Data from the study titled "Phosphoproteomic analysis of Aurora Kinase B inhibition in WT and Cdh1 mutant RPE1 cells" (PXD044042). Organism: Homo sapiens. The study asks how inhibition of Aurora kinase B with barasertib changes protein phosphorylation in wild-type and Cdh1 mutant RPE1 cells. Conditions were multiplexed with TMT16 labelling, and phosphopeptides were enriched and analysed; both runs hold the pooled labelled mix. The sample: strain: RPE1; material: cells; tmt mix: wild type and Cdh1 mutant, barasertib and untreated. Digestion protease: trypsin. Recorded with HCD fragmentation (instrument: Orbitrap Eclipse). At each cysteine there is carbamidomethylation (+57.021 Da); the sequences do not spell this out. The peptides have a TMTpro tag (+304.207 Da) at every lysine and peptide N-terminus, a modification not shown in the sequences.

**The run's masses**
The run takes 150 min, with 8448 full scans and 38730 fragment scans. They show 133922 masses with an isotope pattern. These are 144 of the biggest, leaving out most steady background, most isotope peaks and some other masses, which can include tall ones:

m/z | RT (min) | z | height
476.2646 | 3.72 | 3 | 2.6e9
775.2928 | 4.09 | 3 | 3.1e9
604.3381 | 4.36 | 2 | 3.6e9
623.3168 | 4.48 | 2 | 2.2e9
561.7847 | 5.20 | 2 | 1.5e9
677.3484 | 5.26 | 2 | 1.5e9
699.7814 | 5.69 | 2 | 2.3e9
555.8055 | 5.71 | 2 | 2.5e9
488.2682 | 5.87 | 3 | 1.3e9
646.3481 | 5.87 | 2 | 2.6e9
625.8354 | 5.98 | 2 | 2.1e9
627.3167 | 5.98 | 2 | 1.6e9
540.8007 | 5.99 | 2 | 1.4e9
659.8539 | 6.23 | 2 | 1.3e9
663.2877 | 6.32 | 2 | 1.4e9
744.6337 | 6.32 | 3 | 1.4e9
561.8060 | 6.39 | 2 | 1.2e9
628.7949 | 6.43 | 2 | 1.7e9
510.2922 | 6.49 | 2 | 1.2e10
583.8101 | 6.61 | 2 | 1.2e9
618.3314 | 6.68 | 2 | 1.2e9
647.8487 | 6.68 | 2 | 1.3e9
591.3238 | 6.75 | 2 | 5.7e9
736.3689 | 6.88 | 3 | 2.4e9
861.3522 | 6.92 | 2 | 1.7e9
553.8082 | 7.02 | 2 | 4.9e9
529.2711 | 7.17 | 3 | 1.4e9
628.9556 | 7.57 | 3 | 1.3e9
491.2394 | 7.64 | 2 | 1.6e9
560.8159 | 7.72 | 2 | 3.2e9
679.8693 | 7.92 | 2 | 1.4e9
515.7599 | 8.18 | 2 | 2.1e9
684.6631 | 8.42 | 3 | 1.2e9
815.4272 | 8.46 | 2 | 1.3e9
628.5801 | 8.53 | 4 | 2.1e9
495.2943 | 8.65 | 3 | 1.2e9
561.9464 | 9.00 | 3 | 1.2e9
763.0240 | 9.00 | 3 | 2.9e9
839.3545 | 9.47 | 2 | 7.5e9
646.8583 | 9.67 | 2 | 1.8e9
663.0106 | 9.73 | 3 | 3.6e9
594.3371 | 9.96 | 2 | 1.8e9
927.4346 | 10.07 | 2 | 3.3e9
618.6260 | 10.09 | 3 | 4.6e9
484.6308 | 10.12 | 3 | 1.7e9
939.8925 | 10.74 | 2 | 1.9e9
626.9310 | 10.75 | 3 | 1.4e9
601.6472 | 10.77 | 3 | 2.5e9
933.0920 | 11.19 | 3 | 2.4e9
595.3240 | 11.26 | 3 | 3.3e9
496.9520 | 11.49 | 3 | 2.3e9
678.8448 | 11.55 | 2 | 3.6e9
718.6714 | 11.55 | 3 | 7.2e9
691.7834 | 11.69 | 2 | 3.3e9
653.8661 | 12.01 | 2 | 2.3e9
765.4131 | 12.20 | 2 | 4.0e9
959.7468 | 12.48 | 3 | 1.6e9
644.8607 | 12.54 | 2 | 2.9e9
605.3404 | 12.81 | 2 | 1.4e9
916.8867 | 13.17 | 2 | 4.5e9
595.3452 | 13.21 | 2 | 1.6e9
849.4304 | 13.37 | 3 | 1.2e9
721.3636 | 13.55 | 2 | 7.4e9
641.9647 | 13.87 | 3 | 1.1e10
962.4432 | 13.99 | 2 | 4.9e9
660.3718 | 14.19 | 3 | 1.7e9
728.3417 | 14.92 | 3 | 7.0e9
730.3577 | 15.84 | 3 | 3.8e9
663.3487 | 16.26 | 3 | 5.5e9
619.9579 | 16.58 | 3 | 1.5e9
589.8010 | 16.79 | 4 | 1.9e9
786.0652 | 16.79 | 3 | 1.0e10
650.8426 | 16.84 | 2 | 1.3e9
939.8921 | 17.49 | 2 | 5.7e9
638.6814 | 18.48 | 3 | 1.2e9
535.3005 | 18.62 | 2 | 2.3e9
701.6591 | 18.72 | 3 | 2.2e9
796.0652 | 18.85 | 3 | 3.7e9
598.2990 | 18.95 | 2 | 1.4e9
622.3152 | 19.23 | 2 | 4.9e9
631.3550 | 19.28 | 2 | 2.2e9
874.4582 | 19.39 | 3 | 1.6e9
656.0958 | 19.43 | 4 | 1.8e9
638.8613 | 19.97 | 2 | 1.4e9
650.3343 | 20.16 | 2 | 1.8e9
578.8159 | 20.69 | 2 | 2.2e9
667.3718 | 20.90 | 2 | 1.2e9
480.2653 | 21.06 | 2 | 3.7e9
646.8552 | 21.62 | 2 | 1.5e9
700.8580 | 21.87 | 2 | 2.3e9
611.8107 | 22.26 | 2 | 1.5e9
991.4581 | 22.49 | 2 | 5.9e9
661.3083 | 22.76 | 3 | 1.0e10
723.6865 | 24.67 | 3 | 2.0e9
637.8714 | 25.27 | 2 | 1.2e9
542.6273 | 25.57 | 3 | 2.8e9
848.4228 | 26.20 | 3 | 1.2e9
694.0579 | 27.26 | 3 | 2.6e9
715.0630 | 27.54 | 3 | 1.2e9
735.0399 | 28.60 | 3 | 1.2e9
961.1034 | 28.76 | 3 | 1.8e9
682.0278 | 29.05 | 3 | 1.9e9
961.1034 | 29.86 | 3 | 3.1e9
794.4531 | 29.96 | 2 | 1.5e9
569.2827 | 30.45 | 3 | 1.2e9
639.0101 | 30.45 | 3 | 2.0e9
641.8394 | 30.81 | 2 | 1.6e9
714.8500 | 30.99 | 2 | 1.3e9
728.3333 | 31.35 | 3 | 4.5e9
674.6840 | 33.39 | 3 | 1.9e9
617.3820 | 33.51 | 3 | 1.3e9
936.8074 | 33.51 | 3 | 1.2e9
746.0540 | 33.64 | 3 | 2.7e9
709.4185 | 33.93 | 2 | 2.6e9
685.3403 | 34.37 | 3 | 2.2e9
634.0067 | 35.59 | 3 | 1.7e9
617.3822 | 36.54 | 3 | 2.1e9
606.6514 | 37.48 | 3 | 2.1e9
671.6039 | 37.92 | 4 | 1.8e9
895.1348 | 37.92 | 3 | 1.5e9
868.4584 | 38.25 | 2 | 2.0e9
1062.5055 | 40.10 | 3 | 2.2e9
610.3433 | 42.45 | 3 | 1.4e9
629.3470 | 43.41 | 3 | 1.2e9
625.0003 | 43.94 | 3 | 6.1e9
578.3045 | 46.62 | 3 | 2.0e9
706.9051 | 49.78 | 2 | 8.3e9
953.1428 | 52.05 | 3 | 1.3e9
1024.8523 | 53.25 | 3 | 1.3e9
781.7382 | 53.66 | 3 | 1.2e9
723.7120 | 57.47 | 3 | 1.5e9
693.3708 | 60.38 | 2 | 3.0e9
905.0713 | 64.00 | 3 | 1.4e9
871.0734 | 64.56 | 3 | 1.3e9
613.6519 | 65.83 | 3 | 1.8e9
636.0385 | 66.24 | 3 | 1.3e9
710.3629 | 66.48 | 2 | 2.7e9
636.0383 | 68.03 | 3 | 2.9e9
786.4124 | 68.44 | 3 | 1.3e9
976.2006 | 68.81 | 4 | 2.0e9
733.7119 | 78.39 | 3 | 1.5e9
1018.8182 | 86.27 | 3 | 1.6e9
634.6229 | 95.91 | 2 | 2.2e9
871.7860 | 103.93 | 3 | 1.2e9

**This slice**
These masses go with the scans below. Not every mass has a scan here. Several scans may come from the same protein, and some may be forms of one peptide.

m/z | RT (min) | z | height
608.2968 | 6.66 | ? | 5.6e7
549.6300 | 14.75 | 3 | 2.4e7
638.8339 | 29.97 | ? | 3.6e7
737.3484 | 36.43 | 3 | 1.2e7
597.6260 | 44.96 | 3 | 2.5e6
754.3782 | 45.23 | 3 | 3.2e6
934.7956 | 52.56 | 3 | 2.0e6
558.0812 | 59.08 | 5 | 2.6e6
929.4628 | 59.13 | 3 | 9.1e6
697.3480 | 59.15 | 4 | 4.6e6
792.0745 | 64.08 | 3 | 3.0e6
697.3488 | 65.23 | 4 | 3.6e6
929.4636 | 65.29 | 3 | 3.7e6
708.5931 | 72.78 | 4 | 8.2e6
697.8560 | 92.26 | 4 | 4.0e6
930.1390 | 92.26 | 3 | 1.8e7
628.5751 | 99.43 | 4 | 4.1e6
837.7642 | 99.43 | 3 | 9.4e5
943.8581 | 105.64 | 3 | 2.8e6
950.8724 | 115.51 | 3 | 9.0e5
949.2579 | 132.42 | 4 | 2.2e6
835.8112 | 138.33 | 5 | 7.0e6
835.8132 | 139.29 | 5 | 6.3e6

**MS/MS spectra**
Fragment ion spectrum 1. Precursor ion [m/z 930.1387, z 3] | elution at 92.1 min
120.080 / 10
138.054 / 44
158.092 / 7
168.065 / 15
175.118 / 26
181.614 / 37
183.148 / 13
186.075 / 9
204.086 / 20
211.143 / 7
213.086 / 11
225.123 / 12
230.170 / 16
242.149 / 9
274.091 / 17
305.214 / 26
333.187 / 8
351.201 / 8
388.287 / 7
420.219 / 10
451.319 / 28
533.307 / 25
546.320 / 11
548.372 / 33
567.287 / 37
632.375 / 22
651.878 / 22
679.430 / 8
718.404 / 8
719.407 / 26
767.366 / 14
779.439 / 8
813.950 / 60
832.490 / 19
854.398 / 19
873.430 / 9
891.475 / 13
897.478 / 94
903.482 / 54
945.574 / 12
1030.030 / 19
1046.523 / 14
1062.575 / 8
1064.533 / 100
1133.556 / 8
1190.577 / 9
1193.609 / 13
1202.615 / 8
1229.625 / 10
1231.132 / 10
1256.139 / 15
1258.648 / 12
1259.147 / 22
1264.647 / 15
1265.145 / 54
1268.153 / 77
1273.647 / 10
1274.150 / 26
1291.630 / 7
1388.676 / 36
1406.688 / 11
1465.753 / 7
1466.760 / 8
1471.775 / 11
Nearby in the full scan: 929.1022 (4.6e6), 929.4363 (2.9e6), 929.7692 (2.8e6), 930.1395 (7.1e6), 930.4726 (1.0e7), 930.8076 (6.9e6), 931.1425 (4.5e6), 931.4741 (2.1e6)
Candidates, best first:
* PMVSLLGSGRPTGS(ph)PLSAEFSGTR: almost certain, 99%
From: Tensin-3 (TNS3, Q68CZ2)
Fragment annotation: imm. F = 120.080, y1-NH3 = 158.092, y1 = 175.118, int PL-CO = 183.148, int PL = 211.143, intact tag = 305.214, y3 = 333.187, y4 = 420.219, b2 = 533.307, y5 = 567.287, b3 = 632.375, b10(2+) = 651.878, b4 = 719.407, y7 = 767.366, b13(2+) = 779.439, b14-H3PO4(2+) = 813.950, b5 = 832.490, y8 = 854.398, y18-H3PO4(2+) = 873.430, prec-H3PO4(3+) = 897.478, b6 = 945.574, y21-H3PO4(2+) = 1030.030, y10-H2O = 1046.523, b19-H3PO4(2+) = 1062.575, y10 = 1064.533, y11-H3PO4 = 1133.556, y12-H3PO4 = 1190.577, b23-H3PO4(2+) = 1258.648, b23-H3PO4(2+) 13C = 1259.147, y13-H3PO4 = 1291.630, y14-H3PO4 = 1388.676

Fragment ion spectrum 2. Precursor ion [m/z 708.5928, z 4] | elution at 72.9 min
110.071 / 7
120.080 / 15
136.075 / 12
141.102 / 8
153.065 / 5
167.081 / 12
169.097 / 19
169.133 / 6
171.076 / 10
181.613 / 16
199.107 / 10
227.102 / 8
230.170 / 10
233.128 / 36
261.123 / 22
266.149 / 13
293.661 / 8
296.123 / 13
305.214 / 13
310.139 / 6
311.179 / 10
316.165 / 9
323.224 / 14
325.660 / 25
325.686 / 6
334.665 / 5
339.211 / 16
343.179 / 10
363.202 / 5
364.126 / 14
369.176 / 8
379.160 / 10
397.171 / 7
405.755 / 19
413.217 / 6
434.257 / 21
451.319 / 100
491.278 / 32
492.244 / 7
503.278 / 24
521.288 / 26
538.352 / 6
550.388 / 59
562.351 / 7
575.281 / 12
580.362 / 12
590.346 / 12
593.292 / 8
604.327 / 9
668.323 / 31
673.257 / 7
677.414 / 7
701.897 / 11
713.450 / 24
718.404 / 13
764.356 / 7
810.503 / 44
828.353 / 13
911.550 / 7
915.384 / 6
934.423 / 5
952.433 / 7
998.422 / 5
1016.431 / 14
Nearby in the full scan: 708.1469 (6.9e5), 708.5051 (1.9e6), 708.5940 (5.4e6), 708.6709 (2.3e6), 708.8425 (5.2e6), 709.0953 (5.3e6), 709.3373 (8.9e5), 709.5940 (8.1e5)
Candidates, best first:
* ESM(ox)CSTPAFPVS(ph)PETPYVK: highly likely, 95%
From: Tensin-3 (TNS3, Q68CZ2)
Fragment annotation: imm. F = 120.080, imm. Y = 136.075, int PA-CO = 141.102, int PA = 169.097, int TP = 199.107, int PE = 227.102, int PY-CO = 233.128, int PY = 261.123, intact tag = 305.214, int PAF = 316.165, int PVS(ph) = 364.126, y4(2+) = 405.755, int PAFP = 413.217, b1 = 434.257, y1 = 451.319, b2-H2O = 503.278, b2 = 521.288, y2 = 550.388, b3-CH4SO = 604.327, b3 = 668.323, y10-H3PO4(2+) = 701.897, y3 = 713.450, b4-CH4SO = 764.356, y4 = 810.503, b4 = 828.353, y5 = 911.550, b5 = 915.384, b6-CH4SO = 952.433, b6-H2O = 998.422, b6 = 1016.431

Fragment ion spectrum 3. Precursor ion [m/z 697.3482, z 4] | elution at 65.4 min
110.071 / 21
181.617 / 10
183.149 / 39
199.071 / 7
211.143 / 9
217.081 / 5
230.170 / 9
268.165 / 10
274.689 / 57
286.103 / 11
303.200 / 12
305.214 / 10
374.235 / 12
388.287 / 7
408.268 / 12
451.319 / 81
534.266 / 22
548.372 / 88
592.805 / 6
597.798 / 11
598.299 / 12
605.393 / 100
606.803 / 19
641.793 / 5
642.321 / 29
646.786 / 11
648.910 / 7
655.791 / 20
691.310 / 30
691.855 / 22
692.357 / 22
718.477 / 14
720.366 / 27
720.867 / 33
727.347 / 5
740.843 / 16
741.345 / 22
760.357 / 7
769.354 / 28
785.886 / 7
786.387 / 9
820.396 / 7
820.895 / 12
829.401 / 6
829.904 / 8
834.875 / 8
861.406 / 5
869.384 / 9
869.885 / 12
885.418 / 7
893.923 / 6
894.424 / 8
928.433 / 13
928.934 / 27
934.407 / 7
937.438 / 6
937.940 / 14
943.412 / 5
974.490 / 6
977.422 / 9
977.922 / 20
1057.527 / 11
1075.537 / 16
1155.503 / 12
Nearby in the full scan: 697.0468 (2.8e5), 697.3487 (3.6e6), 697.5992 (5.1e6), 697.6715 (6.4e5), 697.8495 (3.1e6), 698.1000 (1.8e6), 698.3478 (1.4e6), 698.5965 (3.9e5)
Candidates, best first:
* S(ph)CPETLTHAVGMSESPIGPK: almost certain, 98%
From: Tensin-3 (TNS3, Q68CZ2)
Fragment annotation: imm. H = 110.071, int PI-CO = 183.149, int SE-H2O = 199.071, int PI = 211.143, int SE = 217.081, int PIG = 268.165, y2(2+) = 274.689, y3(2+) = 303.200, intact tag = 305.214, y5(2+) = 408.268, y1 = 451.319, b2-H3PO4 = 534.266, y2 = 548.372, y3 = 605.393, b8-H3PO4(2+) = 606.803, b9-H3PO4(2+) = 642.321, b8-H2O(2+) = 646.786, b8(2+) = 655.791, b9(2+) = 691.310, b10-H3PO4(2+) = 691.855, b10-H3PO4(2+) 13C = 692.357, y4 = 718.477, b11-H3PO4(2+) = 720.366, b11-H3PO4(2+) 13C = 720.867, b10(2+) = 740.843, b10(2+) 13C = 741.345, b4-H3PO4 = 760.357, b11(2+) = 769.354, b12-H3PO4(2+) = 785.886, b12-H3PO4(2+) 13C = 786.387, b13-H3PO4(2+) = 829.401, b13-H3PO4(2+) 13C = 829.904, b12(2+) = 834.875, b5-H3PO4 = 861.406, b13-H2O(2+) = 869.384, b13-H2O(2+) 13C = 869.885, b14-H3PO4(2+) = 893.923, b14-H3PO4(2+) 13C = 894.424, b15-H3PO4(2+) = 937.438, b6-H3PO4 = 974.490, b15-H2O(2+) = 977.422, b15-H2O(2+) 13C = 977.922, b7-H3PO4 = 1075.537, b7-H2O = 1155.503

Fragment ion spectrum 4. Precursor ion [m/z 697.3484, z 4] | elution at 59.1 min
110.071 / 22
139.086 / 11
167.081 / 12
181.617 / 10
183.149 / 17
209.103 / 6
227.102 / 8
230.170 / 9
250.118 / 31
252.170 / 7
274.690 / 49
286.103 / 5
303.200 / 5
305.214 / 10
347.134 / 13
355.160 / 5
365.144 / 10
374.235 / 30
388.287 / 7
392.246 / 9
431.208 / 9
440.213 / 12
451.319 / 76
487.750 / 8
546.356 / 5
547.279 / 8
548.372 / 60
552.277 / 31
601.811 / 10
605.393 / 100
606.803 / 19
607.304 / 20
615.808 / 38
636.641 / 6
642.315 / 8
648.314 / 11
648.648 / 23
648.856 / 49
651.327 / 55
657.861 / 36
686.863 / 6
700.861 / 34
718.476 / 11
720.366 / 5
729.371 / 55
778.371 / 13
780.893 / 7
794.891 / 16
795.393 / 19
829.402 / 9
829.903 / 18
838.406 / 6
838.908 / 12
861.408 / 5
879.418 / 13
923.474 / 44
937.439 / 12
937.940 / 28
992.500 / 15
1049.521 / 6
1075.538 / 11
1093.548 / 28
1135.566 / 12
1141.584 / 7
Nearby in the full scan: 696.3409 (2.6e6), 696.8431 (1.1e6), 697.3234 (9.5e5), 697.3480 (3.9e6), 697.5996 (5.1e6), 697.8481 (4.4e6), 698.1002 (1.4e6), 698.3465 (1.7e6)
The same precursor as scan 3, but 6 min earlier. A modification may sit on another residue here, which would move the fragments between the two sites. The peaks in common include scan 3's y1, y2, y2(2+), y3, y3(2+) and y4.
Candidates, best first:
* SCPETLTHAVGMSES(ph)PIGPK: highly likely, 85%
* SCPETLTHAVGMS(ph)ESPIGPK: less likely, 15%
Localization is not certain.
From: Tensin-3 (TNS3, Q68CZ2)
Fragment annotation (best match): imm. H = 110.071, int HA = 209.103, int PE = 227.102, y2(2+) = 274.690, y3(2+) = 303.200, intact tag = 305.214, b1 = 392.246, y1 = 451.319, y7-H2O(2+) = 547.279, y2 = 548.372, b2 = 552.277, y3 = 605.393, b8-H2O(2+) = 606.803, b8-H2O(2+) 13C = 607.304, b8(2+) = 615.808, b9-H2O(2+) = 642.315, b9(2+) = 651.327, b10(2+) = 700.861, y4 = 718.476, b11-H2O(2+) = 720.366, b11(2+) = 729.371, b4 = 778.371, b12(2+) = 794.891, b12(2+) 13C = 795.393, b13-H2O(2+) = 829.402, b13-H2O(2+) 13C = 829.903, b13(2+) = 838.406, y13-NH3(2+) = 838.908, b5-H2O = 861.408, b5 = 879.418, b15-H3PO4(2+) = 937.439, b6 = 992.500, b7-H2O = 1075.538, b7 = 1093.548

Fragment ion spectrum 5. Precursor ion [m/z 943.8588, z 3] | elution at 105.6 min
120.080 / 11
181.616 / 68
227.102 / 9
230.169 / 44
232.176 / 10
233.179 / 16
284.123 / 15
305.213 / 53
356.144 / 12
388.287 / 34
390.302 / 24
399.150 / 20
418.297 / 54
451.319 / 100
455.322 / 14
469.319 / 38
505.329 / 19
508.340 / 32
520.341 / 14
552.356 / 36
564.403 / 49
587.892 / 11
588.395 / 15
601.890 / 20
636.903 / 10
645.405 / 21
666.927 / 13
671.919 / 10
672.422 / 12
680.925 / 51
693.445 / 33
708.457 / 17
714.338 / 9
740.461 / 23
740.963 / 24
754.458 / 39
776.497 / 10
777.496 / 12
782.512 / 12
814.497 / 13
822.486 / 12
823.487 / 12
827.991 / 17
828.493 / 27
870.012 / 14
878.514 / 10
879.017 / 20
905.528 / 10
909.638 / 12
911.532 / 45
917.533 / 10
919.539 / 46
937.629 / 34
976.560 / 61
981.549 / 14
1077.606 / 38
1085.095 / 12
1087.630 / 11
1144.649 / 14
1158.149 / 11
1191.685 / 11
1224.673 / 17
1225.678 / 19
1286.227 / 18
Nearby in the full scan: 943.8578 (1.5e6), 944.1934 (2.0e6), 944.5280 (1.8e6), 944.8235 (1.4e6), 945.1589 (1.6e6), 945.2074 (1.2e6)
Candidates, best first:
* ISKPS(ph)VSAFFTGPEELK: almost certain, 98%
From: Kelch repeat and BTB domain-containing protein 7 (KBTBD7, Q8WVZ9)
Fragment annotation: imm. F = 120.080, int PE = 227.102, int GPE = 284.123, intact tag = 305.213, int PEE = 356.144, a1 = 390.302, b1 = 418.297, y1 = 451.319, b3(2+) = 469.319, b2 = 505.329, int SK = 520.341, b5-H3PO4(2+) = 552.356, y2 = 564.403, b6-H3PO4(2+) = 601.890, b7-H3PO4(2+) = 645.405, b8-H3PO4(2+) = 680.925, y3 = 693.445, b9-H3PO4(2+) = 754.458, y4 = 822.486, y4 13C = 823.487, b10-H3PO4(2+) = 827.991, b10-H3PO4(2+) 13C = 828.493, b11-H3PO4(2+) = 878.514, b11-H3PO4(2+) 13C = 879.017, a3 = 909.638, y5 = 919.539, b3 = 937.629, y6 = 976.560, y7 = 1077.606, y8 = 1224.673, y8 13C = 1225.678

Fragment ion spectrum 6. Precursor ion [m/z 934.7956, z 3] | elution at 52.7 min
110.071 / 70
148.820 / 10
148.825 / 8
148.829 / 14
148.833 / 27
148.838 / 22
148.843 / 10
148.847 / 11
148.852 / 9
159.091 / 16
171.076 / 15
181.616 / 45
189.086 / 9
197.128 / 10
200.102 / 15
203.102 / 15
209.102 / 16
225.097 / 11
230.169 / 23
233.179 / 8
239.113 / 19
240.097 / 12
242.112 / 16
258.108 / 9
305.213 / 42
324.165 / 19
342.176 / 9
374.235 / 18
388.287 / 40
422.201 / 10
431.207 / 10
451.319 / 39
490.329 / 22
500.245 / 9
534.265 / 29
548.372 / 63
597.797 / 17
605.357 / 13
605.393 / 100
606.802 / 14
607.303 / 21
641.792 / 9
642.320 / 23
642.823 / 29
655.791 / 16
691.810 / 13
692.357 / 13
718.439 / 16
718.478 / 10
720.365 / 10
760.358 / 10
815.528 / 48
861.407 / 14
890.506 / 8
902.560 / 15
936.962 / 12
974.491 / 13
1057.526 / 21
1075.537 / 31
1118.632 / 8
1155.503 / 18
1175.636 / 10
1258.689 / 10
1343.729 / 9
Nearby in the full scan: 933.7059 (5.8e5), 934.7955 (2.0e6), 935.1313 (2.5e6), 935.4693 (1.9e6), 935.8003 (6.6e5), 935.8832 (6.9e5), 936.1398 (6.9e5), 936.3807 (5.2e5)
Against scan 4, this peptide measures about 16.00 Da heavier. Recurring here: that scan's y1, y2, y3 and y4.
Candidates, best first:
* S(ph)CPETLTHAVGM(ox)SESPIGPK: almost certain, 98%
From: Tensin-3 (TNS3, Q68CZ2)
Fragment annotation: imm. H = 110.071, int HA = 209.102, int TH = 239.113, intact tag = 305.213, y1 = 451.319, b2-H3PO4 = 534.265, y2 = 548.372, y3 = 605.393, b8-H3PO4(2+) = 606.802, b9-H3PO4(2+) = 642.320, b9-H3PO4(2+) 13C = 642.823, b8(2+) = 655.791, y4 = 718.478, b11-H3PO4(2+) = 720.365, b4-H3PO4 = 760.358, y5 = 815.528, b5-H3PO4 = 861.407, y6 = 902.560, b6-H3PO4 = 974.491, b7-H3PO4 = 1075.537, y8 = 1118.632, b7-H2O = 1155.503, y10-CH4SO = 1258.689

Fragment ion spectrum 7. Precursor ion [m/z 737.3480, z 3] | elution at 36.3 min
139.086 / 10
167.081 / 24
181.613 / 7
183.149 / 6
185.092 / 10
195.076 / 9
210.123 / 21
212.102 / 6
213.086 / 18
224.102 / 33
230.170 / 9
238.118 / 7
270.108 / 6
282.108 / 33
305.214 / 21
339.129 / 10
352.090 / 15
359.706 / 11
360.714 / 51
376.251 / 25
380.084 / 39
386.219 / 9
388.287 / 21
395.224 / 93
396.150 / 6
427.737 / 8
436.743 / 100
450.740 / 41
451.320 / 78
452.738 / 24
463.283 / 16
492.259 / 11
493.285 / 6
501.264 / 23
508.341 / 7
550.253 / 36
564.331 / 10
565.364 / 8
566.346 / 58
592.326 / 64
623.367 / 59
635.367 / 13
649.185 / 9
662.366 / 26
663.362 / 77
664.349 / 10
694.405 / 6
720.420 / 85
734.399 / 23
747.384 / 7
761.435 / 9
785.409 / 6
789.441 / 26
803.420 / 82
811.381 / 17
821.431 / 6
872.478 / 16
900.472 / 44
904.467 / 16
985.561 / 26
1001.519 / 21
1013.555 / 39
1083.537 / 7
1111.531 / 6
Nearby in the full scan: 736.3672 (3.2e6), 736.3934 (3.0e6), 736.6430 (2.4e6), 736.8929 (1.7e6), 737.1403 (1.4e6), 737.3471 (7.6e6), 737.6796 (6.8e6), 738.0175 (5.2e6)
Candidates, best first:
* ASEAAS(ph)PLPDS(ph)PGDK: almost certain, 99%
From: Tensin-3 (TNS3, Q68CZ2)
Fragment annotation: int PD-CO = 185.092, int PD = 213.086, int PGD = 270.108, intact tag = 305.214, y4(2+) = 360.714, b1 = 376.251, int PDS(ph) = 380.084, y5-H3PO4(2+) = 395.224, y1 = 451.320, y6-H3PO4(2+) = 452.738, b2 = 463.283, y7-H3PO4(2+) = 501.264, y7(2+) = 550.253, a3 = 564.331, y2 = 566.346, b3 = 592.326, y3 = 623.367, a4 = 635.367, int PDS(ph)PGD = 649.185, b4 = 663.362, y4 = 720.420, b5 = 734.399, y5-H3PO4 = 789.441, b6-H3PO4 = 803.420, b7-H3PO4 = 900.472, y6-H3PO4 = 904.467, y7-H3PO4 = 1001.519, b8-H3PO4 = 1013.555, a8 = 1083.537, b8 = 1111.531

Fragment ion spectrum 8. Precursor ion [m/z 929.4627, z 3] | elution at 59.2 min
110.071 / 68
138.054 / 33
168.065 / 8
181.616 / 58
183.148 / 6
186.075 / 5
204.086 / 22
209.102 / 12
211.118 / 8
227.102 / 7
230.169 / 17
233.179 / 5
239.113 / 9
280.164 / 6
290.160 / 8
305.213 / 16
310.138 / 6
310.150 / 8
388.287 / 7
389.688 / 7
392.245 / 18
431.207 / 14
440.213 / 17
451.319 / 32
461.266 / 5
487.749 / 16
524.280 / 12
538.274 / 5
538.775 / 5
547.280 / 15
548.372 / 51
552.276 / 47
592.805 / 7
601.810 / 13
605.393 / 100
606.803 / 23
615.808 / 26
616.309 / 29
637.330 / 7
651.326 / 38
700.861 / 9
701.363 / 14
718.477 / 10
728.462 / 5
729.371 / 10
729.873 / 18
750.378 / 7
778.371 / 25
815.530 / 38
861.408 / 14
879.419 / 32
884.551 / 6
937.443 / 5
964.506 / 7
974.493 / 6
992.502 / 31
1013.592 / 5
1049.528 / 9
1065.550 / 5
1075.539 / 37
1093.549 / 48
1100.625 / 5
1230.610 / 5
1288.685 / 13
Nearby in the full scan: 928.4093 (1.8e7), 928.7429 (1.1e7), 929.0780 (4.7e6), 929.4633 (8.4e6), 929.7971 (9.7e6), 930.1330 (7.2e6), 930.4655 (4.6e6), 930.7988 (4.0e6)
The same neutral mass as scan 4, at another charge and at about the same time. Recurring here: scan 4's b8(2+), b9(2+), b10(2+), b11(2+), y1, y2, y3 and y4.
Candidates, best first:
* SCPETLTHAVGMSES(ph)PIGPK: highly likely, 95%
From: Tensin-3 (TNS3, Q68CZ2)
Fragment annotation: imm. H = 110.071, int HA = 209.102, int TH-CO = 211.118, int PE = 227.102, int TH = 239.113, intact tag = 305.213, int THA = 310.150, b1 = 392.245, y1 = 451.319, a2 = 524.280, y7-H2O(2+) = 547.280, y2 = 548.372, b2 = 552.276, y3 = 605.393, b8-H2O(2+) = 606.803, b8(2+) = 615.808, b8(2+) 13C = 616.309, b9(2+) = 651.326, b10(2+) = 700.861, b10(2+) 13C = 701.363, y4 = 718.477, b11(2+) = 729.371, a4 = 750.378, b4 = 778.371, y5 = 815.530, b5-H2O = 861.408, b5 = 879.419, y6-H3PO4 = 884.551, b15-H3PO4(2+) = 937.443, a6 = 964.506, b6-H2O = 974.493, b6 = 992.502, y7-H3PO4 = 1013.592, a7 = 1065.550, b7-H2O = 1075.539, b7 = 1093.549, y8-H3PO4 = 1100.625, b8 = 1230.610, y10-H3PO4 = 1288.685

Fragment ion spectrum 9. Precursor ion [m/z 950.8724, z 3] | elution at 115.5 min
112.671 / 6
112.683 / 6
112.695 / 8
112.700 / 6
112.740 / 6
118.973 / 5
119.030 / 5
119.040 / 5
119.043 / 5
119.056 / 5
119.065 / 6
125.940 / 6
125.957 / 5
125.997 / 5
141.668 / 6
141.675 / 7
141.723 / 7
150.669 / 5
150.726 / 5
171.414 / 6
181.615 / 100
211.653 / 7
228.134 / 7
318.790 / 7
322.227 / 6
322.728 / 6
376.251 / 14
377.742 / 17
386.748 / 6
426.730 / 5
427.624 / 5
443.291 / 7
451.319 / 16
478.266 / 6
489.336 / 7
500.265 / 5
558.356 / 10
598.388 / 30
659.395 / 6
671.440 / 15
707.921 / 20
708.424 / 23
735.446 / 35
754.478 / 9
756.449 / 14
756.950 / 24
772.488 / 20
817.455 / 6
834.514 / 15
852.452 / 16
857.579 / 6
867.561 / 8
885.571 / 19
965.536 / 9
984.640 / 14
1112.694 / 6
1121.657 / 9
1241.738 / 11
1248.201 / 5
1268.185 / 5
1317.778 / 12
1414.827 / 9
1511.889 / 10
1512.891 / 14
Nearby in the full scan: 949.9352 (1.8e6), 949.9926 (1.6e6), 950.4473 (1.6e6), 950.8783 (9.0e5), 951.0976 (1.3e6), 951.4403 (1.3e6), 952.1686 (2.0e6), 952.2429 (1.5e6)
Candidates, best first:
* ALS(ph)ITLVQEPPPVSTVVHFK: almost certain, 99%
From: Tensin-3 (TNS3, Q68CZ2)
Fragment annotation: int VQ = 228.134, b1 = 376.251, y1 = 451.319, int PPPVS = 478.266, b2 = 489.336, b3-H3PO4 = 558.356, y2 = 598.388, y9(2+) = 659.395, b4-H3PO4 = 671.440, y10(2+) = 707.921, y10(2+) 13C = 708.424, y3 = 735.446, y11(2+) = 756.449, y11(2+) 13C = 756.950, b5-H3PO4 = 772.488, y4 = 834.514, b5-H2O = 852.452, b6-H3PO4 = 885.571, b6-H2O = 965.536, b7-H3PO4 = 984.640, b8-H3PO4 = 1112.694, y7 = 1121.657, b9-H3PO4 = 1241.738, y9 = 1317.778, y10 = 1414.827, y11 = 1511.889, y11 13C = 1512.891

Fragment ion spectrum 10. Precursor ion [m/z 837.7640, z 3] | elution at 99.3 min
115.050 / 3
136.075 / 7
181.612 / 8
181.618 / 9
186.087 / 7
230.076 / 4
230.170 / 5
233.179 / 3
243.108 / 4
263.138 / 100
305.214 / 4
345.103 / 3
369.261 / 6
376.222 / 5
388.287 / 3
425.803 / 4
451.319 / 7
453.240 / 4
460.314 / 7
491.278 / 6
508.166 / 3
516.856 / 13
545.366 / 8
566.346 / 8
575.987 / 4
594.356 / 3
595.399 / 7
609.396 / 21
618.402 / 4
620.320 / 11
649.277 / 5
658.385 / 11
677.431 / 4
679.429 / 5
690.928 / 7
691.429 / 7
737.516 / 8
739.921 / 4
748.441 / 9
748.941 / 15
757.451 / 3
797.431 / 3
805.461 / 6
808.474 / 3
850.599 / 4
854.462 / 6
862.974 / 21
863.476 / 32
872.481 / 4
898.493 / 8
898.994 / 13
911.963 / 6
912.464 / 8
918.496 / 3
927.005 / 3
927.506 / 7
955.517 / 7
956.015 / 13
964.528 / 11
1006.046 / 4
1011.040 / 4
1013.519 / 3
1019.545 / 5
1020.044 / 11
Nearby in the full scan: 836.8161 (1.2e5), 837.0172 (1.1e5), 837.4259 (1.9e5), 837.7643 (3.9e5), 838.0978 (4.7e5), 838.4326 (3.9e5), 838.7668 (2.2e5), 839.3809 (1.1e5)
Candidates, best first:
* KLS(ph)LGQYDNDAGGQLPF: almost certain, 99%
From: Tensin-3 (TNS3, Q68CZ2)
Fragment annotation: int GG = 115.050, imm. Y = 136.075, int GQ = 186.087, int DN = 230.076, int GGQ = 243.108, y2 = 263.138, intact tag = 305.214, int DND = 345.103, b1(2+) = 369.261, y3 = 376.222, b2(2+) = 425.803, b3-H3PO4(2+) = 460.314, int YDND = 508.166, b4-H3PO4(2+) = 516.856, b5-H3PO4(2+) = 545.366, b5(2+) = 594.356, b6-H3PO4(2+) = 609.396, b6(2+) = 658.385, b7-H3PO4(2+) = 690.928, b7-H3PO4(2+) 13C = 691.429, b1 = 737.516, b7(2+) = 739.921, b8-H3PO4(2+) = 748.441, b8-H3PO4(2+) 13C = 748.941, b8(2+) = 797.431, b9-H3PO4(2+) = 805.461, b2 = 850.599, b10-H3PO4(2+) = 862.974, b10-H3PO4(2+) 13C = 863.476, b11-H3PO4(2+) = 898.493, b11-H3PO4(2+) 13C = 898.994, b10(2+) = 911.963, b10(2+) 13C = 912.464, b12-H3PO4(2+) = 927.005, b12-H3PO4(2+) 13C = 927.506, b13-H3PO4(2+) = 955.517, b13-H3PO4(2+) 13C = 956.015, b14-H3PO4(2+) = 1019.545, b14-H3PO4(2+) 13C = 1020.044

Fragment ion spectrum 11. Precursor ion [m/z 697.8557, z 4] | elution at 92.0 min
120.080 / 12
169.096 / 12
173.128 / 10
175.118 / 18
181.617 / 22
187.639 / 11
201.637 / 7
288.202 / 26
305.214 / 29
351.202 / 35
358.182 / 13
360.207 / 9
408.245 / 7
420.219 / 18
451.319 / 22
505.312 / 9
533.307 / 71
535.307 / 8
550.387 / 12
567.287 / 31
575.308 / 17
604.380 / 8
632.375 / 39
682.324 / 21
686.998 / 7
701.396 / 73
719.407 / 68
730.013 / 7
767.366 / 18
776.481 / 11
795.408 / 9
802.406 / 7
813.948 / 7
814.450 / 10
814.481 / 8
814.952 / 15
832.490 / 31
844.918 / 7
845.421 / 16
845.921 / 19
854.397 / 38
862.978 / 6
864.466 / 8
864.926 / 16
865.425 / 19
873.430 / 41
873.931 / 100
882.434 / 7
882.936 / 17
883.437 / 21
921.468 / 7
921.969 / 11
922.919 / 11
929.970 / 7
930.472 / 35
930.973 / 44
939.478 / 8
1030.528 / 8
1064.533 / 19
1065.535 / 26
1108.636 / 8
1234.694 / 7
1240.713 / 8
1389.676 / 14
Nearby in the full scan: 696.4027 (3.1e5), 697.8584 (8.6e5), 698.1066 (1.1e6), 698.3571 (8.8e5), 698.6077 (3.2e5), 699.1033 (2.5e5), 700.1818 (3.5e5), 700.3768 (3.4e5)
The same neutral mass as scan 1, at another charge and at about the same time. Recurring here: scan 1's b4, b5, y1, y4, y5, y7, y8 and y10.
Candidates, best first:
* PMVSLLGSGRPTGS(ph)PLSAEFSGTR: about even, 60%
* PMVSLLGS(ph)GRPTGSPLSAEFSGTR: less likely, 30%
* PMVSLLGSGRPT(ph)GSPLSAEFSGTR: less likely, 10%
Localization is not certain.
From: Tensin-3 (TNS3, Q68CZ2)
Fragment annotation (best match): imm. F = 120.080, y1 = 175.118, intact tag = 305.214, int GSGR = 358.182, y4 = 420.219, a2 = 505.312, b2 = 533.307, y5 = 567.287, a3 = 604.380, b3 = 632.375, b4-H2O = 701.396, b4 = 719.407, y7 = 767.366, b14-H3PO4(2+) = 813.948, b14-H3PO4(2+) 13C = 814.450, b5-H2O = 814.481, b14-H3PO4(2+) 13C2 = 814.952, b5 = 832.490, y17-H3PO4(2+) = 844.918, y8 = 854.397, y18-H3PO4(2+) = 873.430, y19-H3PO4(2+) = 929.970, y10 = 1064.533

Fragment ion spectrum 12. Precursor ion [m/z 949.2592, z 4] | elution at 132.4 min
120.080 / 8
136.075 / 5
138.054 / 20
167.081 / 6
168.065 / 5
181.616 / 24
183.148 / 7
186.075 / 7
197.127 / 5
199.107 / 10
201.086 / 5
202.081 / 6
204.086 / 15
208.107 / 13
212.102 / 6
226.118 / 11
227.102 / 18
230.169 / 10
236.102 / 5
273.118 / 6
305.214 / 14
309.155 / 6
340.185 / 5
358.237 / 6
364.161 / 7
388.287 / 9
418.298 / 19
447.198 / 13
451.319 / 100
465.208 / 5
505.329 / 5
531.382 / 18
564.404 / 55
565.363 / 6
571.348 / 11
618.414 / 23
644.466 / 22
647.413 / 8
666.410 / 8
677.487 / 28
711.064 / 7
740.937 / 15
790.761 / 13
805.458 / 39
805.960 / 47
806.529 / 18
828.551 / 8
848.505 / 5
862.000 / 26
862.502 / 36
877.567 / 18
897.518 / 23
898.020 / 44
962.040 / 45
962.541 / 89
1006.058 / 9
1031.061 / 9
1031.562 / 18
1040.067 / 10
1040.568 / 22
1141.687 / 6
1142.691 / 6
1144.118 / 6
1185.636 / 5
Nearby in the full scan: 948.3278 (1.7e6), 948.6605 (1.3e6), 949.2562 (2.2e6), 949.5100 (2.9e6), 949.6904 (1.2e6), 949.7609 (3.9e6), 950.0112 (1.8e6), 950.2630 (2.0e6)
Candidates, best first:
* LLIPERDPLEEIAESS(ph)PQTAANSAAELLK: more likely than not, 75%
* LLIPERDPLEEIAES(ph)SPQTAANSAAELLK: less likely, 15%
Localization is not certain.
From: Tensin-3 (TNS3, Q68CZ2)
Fragment annotation (best match): int PE-CO = 199.107, int AE = 201.086, int NS = 202.081, int PQ = 226.118, int PE = 227.102, int ANS = 273.118, intact tag = 305.214, int IPE = 340.185, b1 = 418.298, y1 = 451.319, b2 = 531.382, y2 = 564.404, b7(2+) = 571.348, b3 = 644.466, y3 = 677.487, b10(2+) = 740.937, b11(2+) = 805.458, b11(2+) 13C = 805.960, y4 = 806.529, b12(2+) = 862.000, b12(2+) 13C = 862.502, y5 = 877.567, b13(2+) = 897.518, b13(2+) 13C = 898.020, b14(2+) = 962.040, b14(2+) 13C = 962.541, b16-H3PO4(2+) = 1040.067, b16-H3PO4(2+) 13C = 1040.568, b7 = 1141.687, b7 13C = 1142.691

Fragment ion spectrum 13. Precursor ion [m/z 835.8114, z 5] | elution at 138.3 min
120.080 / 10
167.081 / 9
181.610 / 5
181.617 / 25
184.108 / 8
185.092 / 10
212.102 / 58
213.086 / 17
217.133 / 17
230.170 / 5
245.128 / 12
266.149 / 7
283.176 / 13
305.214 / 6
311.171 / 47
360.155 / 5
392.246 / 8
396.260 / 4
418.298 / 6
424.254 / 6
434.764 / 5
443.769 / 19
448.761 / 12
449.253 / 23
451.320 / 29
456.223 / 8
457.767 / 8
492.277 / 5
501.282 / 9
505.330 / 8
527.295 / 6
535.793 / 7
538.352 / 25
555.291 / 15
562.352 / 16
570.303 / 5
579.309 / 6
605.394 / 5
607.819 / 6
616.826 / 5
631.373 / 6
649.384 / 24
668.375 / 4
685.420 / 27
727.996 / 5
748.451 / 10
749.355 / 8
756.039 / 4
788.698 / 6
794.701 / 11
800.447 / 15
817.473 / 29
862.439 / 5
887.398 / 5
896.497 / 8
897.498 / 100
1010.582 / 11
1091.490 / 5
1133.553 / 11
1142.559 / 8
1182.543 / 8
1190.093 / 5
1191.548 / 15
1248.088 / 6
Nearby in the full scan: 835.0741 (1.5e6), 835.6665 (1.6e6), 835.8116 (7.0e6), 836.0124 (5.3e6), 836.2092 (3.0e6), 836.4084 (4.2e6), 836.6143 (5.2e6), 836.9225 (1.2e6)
Candidates, best first:
* SLGSVS(ph)PSSSGFSS(ph)PHSGSTISIPFPNVLPDFSK: about even, 40%
* SLGSVS(ph)PSSSGFSSPHS(ph)GSTISIPFPNVLPDFSK: less likely, 10%
* SLGSVS(ph)PSSSGFSSPHSGS(ph)TISIPFPNVLPDFSK: less likely, 10%
* SLGSVS(ph)PSSSGFS(ph)SPHSGSTISIPFPNVLPDFSK: less likely, 10%
* something unlisted: less likely, 30%
Localization is not certain.
From: Tensin-3 (TNS3, Q68CZ2), if the peptide is right
Fragment annotation (best match): imm. F = 120.080, int PS-H2O = 167.081, int PN-CO = 184.108, int PS = 185.092, int PN = 212.102, int PD = 213.086, int PF-CO = 217.133, int PF = 245.128, intact tag = 305.214, int PNV = 311.171, int PDF = 360.155, b1 = 392.246, int PNVL = 424.254, y5(2+) = 449.253, y1 = 451.320, int PFPN = 456.223, b2 = 505.330, y2 = 538.352, int PFPNV = 555.291, b3 = 562.352, b4-H2O = 631.373, b4 = 649.384, int PFPNVL = 668.375, y3 = 685.420, b5 = 748.451, y4 = 800.447, b6-H3PO4 = 817.473, y5 = 897.498, y6 = 1010.582

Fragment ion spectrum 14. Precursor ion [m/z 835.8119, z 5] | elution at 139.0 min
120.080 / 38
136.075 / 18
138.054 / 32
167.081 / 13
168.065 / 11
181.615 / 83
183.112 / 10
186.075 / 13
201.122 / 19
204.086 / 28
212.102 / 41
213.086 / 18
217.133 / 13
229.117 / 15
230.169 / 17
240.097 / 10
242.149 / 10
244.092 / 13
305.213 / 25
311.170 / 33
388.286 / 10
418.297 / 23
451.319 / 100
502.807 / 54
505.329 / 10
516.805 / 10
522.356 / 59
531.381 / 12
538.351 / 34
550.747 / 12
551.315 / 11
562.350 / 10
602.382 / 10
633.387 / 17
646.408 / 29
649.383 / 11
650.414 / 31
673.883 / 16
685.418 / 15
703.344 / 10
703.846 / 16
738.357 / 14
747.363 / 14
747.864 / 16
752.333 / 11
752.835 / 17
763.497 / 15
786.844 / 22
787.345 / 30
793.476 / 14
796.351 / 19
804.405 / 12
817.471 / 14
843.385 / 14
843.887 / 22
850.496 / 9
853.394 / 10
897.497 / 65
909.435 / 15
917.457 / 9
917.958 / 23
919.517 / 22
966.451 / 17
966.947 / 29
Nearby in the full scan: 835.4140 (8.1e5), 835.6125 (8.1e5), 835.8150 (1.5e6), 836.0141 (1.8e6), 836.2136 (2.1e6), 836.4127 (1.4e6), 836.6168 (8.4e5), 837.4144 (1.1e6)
Candidates, best first:
* SLGSVS(ph)PSSSGFSS(ph)PHSGSTISIPFPNVLPDFSK: less likely, 20%
* SLGSVS(ph)PS(ph)SSGFSSPHSGSTISIPFPNVLPDFSK: less likely, 5%
* SLGSVS(ph)PSS(ph)SGFSSPHSGSTISIPFPNVLPDFSK: less likely, 5%
* SLGSVS(ph)PSSS(ph)GFSSPHSGSTISIPFPNVLPDFSK: less likely, 5%
* something unlisted: more likely than not, 65%
Localization is not certain.
From: Tensin-3 (TNS3, Q68CZ2), if the peptide is right
Fragment annotation (best match): imm. F = 120.080, intact tag = 305.213, int PNV = 311.170, y1 = 451.319, b2 = 505.329, y2 = 538.351, b3 = 562.350, b4 = 649.383, y3 = 685.418, b6-H3PO4 = 817.471, y5 = 897.497

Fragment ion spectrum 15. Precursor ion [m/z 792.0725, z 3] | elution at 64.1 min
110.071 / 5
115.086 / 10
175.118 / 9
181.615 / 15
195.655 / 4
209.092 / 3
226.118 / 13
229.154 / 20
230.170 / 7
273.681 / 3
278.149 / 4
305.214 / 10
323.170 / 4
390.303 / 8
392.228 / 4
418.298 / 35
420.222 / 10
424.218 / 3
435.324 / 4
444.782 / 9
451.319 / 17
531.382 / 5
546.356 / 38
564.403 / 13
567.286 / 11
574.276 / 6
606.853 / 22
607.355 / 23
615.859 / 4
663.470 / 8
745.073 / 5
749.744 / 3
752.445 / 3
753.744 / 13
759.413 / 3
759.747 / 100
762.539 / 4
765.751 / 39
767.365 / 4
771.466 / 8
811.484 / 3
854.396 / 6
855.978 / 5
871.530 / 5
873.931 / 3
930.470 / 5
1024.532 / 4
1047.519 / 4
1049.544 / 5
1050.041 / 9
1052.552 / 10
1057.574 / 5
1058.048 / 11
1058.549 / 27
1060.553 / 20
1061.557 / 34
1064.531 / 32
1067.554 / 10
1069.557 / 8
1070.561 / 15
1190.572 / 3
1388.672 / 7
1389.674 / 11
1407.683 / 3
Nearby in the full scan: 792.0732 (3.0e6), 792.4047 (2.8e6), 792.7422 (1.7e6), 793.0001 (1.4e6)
Compared with scan 1, the neutral mass is about 414.20 Da lighter. Recurring here: scan 1's y1, y4, y5, y7, y8 and y10. Shifted by that mass, divided by the ion's charge: that scan's b5 to 418.298 (b1 here), b6 to 531.382 (b2 here), b10(2+) to 444.782 (b6(2+) here).
Candidates, best first:
* LLGSGRPTGS(ph)PLSAEFSGTR: highly likely, 95%
From: Tensin-3 (TNS3, Q68CZ2)
Fragment annotation: y1 = 175.118, intact tag = 305.214, a1 = 390.303, b1 = 418.298, y4 = 420.222, b6(2+) = 444.782, b2 = 531.382, y5 = 567.286, b10-H3PO4(2+) = 606.853, b10-H3PO4(2+) 13C = 607.355, prec-H3PO4(3+) = 759.413, y7 = 767.365, y8 = 854.396, b6-NH3 = 871.530, y10-NH3 = 1047.519, y10 = 1064.531, y12-H3PO4 = 1190.572, y14-H3PO4 = 1388.672, y14-H3PO4 13C = 1389.674

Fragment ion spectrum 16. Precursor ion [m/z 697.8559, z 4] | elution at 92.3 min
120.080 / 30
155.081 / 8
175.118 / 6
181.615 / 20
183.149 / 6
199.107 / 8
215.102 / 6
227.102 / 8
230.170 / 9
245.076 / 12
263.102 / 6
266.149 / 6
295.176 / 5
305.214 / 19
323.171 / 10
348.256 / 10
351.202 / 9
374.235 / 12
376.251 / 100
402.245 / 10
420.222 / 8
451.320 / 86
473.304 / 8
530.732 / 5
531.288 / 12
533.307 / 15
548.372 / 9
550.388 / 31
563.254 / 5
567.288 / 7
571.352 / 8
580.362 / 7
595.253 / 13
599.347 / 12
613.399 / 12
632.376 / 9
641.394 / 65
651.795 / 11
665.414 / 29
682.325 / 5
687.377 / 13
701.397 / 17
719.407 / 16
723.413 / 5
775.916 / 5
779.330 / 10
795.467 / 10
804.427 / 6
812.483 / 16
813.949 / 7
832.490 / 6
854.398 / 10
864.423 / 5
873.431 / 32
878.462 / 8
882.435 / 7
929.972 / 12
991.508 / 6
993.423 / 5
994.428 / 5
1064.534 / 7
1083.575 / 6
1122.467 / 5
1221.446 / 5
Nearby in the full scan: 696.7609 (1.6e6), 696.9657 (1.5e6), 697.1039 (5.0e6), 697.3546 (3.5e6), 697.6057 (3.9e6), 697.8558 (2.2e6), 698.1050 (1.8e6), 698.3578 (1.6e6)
Same neutral mass as scan 1, in a different charge state and at about the same time. Shared peaks include that scan's b3, b4, b5, y1, y4, y5, y8 and y10.
Candidates, best first:
* PMVSLLGSGRPTGS(ph)PLSAEFSGTR: about even, 60%
* PMVSLLGS(ph)GRPTGSPLSAEFSGTR: less likely, 20%
* PMVSLLGSGRPT(ph)GSPLSAEFSGTR: less likely, 10%
Localization is not certain.
From: Tensin-3 (TNS3, Q68CZ2)
Fragment annotation (best match): imm. F = 120.080, y1 = 175.118, intact tag = 305.214, y4 = 420.222, b2 = 533.307, y5 = 567.288, b3 = 632.376, b4-H2O = 701.397, b4 = 719.407, b14-H3PO4(2+) = 813.949, b5 = 832.490, y8 = 854.398, y18-H3PO4(2+) = 873.431, y19-H3PO4(2+) = 929.972, y10 = 1064.534

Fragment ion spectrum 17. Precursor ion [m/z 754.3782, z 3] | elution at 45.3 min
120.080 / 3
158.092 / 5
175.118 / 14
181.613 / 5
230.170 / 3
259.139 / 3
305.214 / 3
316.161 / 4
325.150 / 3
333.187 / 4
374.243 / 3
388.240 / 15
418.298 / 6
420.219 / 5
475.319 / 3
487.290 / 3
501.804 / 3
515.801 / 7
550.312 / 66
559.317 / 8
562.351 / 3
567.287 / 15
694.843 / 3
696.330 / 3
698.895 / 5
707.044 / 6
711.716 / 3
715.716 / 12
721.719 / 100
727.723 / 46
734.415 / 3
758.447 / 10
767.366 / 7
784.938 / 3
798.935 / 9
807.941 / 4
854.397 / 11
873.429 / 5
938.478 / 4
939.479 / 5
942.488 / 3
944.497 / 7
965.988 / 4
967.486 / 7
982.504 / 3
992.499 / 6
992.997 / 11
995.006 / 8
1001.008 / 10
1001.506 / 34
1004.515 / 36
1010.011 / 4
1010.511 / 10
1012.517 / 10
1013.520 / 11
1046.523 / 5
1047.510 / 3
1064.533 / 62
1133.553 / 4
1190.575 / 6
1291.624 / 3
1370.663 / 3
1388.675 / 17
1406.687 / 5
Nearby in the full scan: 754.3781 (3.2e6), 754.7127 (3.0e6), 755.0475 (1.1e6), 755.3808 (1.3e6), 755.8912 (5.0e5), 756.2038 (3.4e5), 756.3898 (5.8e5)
Against scan 15, this peptide measures about 113.08 Da lighter. Shared peaks include that scan's b1, y1, y4, y5, y7, y8 and y10. Moved by the same mass, divided by the ion's charge: that scan's b6(2+) to 388.240 (b5(2+) here).
Candidates, best first:
* LGSGRPTGS(ph)PLSAEFSGTR: almost certain, 99%
From: Tensin-3 (TNS3, Q68CZ2)
Fragment annotation: imm. F = 120.080, y1-NH3 = 158.092, y1 = 175.118, y2-NH3 = 259.139, intact tag = 305.214, y3-NH3 = 316.161, y3 = 333.187, b5(2+) = 388.240, b1 = 418.298, y4 = 420.219, b2 = 475.319, b7(2+) = 487.290, b8(2+) = 515.801, b9-H3PO4(2+) = 550.312, b3 = 562.351, y5 = 567.287, y14-H3PO4(2+) = 694.843, y6 = 696.330, b12-H3PO4(2+) = 698.895, prec-H3PO4(3+) = 721.719, b13-H3PO4(2+) = 734.415, b5-NH3 = 758.447, y7 = 767.366, b14-H3PO4(2+) = 798.935, y8 = 854.397, y18-H3PO4(2+) = 873.429, b17-H3PO4(2+) = 944.497, y9 = 967.486, y10-H2O = 1046.523, y10-NH3 = 1047.510, y10 = 1064.533, y11-H3PO4 = 1133.553, y12-H3PO4 = 1190.575, y13-H3PO4 = 1291.624, y14-H3PO4 = 1388.675

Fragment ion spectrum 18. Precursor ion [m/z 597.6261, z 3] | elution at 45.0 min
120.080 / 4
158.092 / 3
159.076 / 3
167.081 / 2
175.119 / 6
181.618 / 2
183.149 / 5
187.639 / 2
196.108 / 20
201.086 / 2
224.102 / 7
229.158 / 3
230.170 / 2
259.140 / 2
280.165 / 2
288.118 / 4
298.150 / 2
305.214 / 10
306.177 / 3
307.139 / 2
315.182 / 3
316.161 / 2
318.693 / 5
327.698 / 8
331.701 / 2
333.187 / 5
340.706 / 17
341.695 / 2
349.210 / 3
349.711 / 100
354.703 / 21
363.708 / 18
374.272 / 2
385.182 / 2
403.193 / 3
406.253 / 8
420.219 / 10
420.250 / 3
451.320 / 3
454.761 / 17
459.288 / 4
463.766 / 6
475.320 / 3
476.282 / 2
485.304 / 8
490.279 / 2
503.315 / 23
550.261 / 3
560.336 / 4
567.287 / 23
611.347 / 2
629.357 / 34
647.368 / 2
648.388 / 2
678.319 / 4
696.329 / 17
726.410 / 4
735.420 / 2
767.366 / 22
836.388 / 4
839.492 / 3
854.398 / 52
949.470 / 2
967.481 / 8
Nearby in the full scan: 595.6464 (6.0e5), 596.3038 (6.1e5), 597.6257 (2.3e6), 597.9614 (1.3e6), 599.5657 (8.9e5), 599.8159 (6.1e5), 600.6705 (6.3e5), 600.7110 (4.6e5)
Relative to scan 17, this peptide measures about 470.26 Da lighter. Shared peaks include that scan's y1, y3, y4, y5, y6, y7, y8 and y9.
Candidates, best first:
* PTGS(ph)PLSAEFSGTR: almost certain, 99%
From: Tensin-3 (TNS3, Q68CZ2)
Fragment annotation: imm. F = 120.080, y1-NH3 = 158.092, int TG = 159.076, y1 = 175.119, int AE = 201.086, y2-NH3 = 259.140, int SAE = 288.118, intact tag = 305.214, y3-NH3 = 316.161, y3 = 333.187, a1 = 374.272, y4-NH3 = 403.193, y4 = 420.219, a2 = 475.320, b2-H2O = 485.304, b2 = 503.315, y5-NH3 = 550.261, b3 = 560.336, y5 = 567.287, b4-H3PO4 = 629.357, y6-H2O = 678.319, y6 = 696.329, b5-H3PO4 = 726.410, y7 = 767.366, y8-H2O = 836.388, b6-H3PO4 = 839.492, y8 = 854.398, y9-H2O = 949.470, y9 = 967.481

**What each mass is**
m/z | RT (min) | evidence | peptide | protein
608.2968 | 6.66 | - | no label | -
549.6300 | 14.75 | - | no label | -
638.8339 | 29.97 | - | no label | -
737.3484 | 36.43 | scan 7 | ASEAAS(ph)PLPDS(ph)PGDK | TNS3
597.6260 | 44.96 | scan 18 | PTGS(ph)PLSAEFSGTR | TNS3
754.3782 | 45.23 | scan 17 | LGSGRPTGS(ph)PLSAEFSGTR | TNS3
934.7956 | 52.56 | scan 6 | S(ph)CPETLTHAVGM(ox)SESPIGPK | TNS3
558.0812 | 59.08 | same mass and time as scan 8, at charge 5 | SCPETLTHAVGMSES(ph)PIGPK | TNS3
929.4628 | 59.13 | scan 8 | SCPETLTHAVGMSES(ph)PIGPK | TNS3
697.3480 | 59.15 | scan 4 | SCPETLTHAVGMSES(ph)PIGPK (site uncertain) | TNS3
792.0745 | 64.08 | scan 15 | LLGSGRPTGS(ph)PLSAEFSGTR | TNS3
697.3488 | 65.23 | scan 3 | S(ph)CPETLTHAVGMSESPIGPK | TNS3
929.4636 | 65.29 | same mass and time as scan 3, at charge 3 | S(ph)CPETLTHAVGMSESPIGPK | TNS3
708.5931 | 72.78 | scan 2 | ESM(ox)CSTPAFPVS(ph)PETPYVK | TNS3
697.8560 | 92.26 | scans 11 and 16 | PMVSLLGSGRPTGS(ph)PLSAEFSGTR (site uncertain) | TNS3
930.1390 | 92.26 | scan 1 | PMVSLLGSGRPTGS(ph)PLSAEFSGTR | TNS3
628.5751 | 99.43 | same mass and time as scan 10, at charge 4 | KLS(ph)LGQYDNDAGGQLPF | TNS3
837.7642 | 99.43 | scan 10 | KLS(ph)LGQYDNDAGGQLPF | TNS3
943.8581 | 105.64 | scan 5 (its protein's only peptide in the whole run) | ISKPS(ph)VSAFFTGPEELK | KBTBD7 (rests on one peptide)
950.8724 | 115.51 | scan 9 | ALS(ph)ITLVQEPPPVSTVVHFK | TNS3
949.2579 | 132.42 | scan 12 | LLIPERDPLEEIAESS(ph)PQTAANSAAELLK (site uncertain) | TNS3
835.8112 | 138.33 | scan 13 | SLGSVS(ph)PSSSGFSS(ph)PHSGSTISIPFPNVLPDFSK (only a guess) | TNS3, if the peptide is right
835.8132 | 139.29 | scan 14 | SLGSVS(ph)PSSSGFSS(ph)PHSGSTISIPFPNVLPDFSK (only a guess) | TNS3, if the peptide is right

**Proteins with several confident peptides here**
- Scans 1, 2, 3, 4, 6, 7, 8, 9, 10, 11, 12, 15, 16, 17 and 18: 10 peptides of Tensin-3 (TNS3, Q68CZ2). These scans cover residues 774-790, 839-857, 887-906, 956-979, 1144-1158, 1278-1306 and 1333-1352 of its 1445 residues. Scans 13 and 14 may belong here too.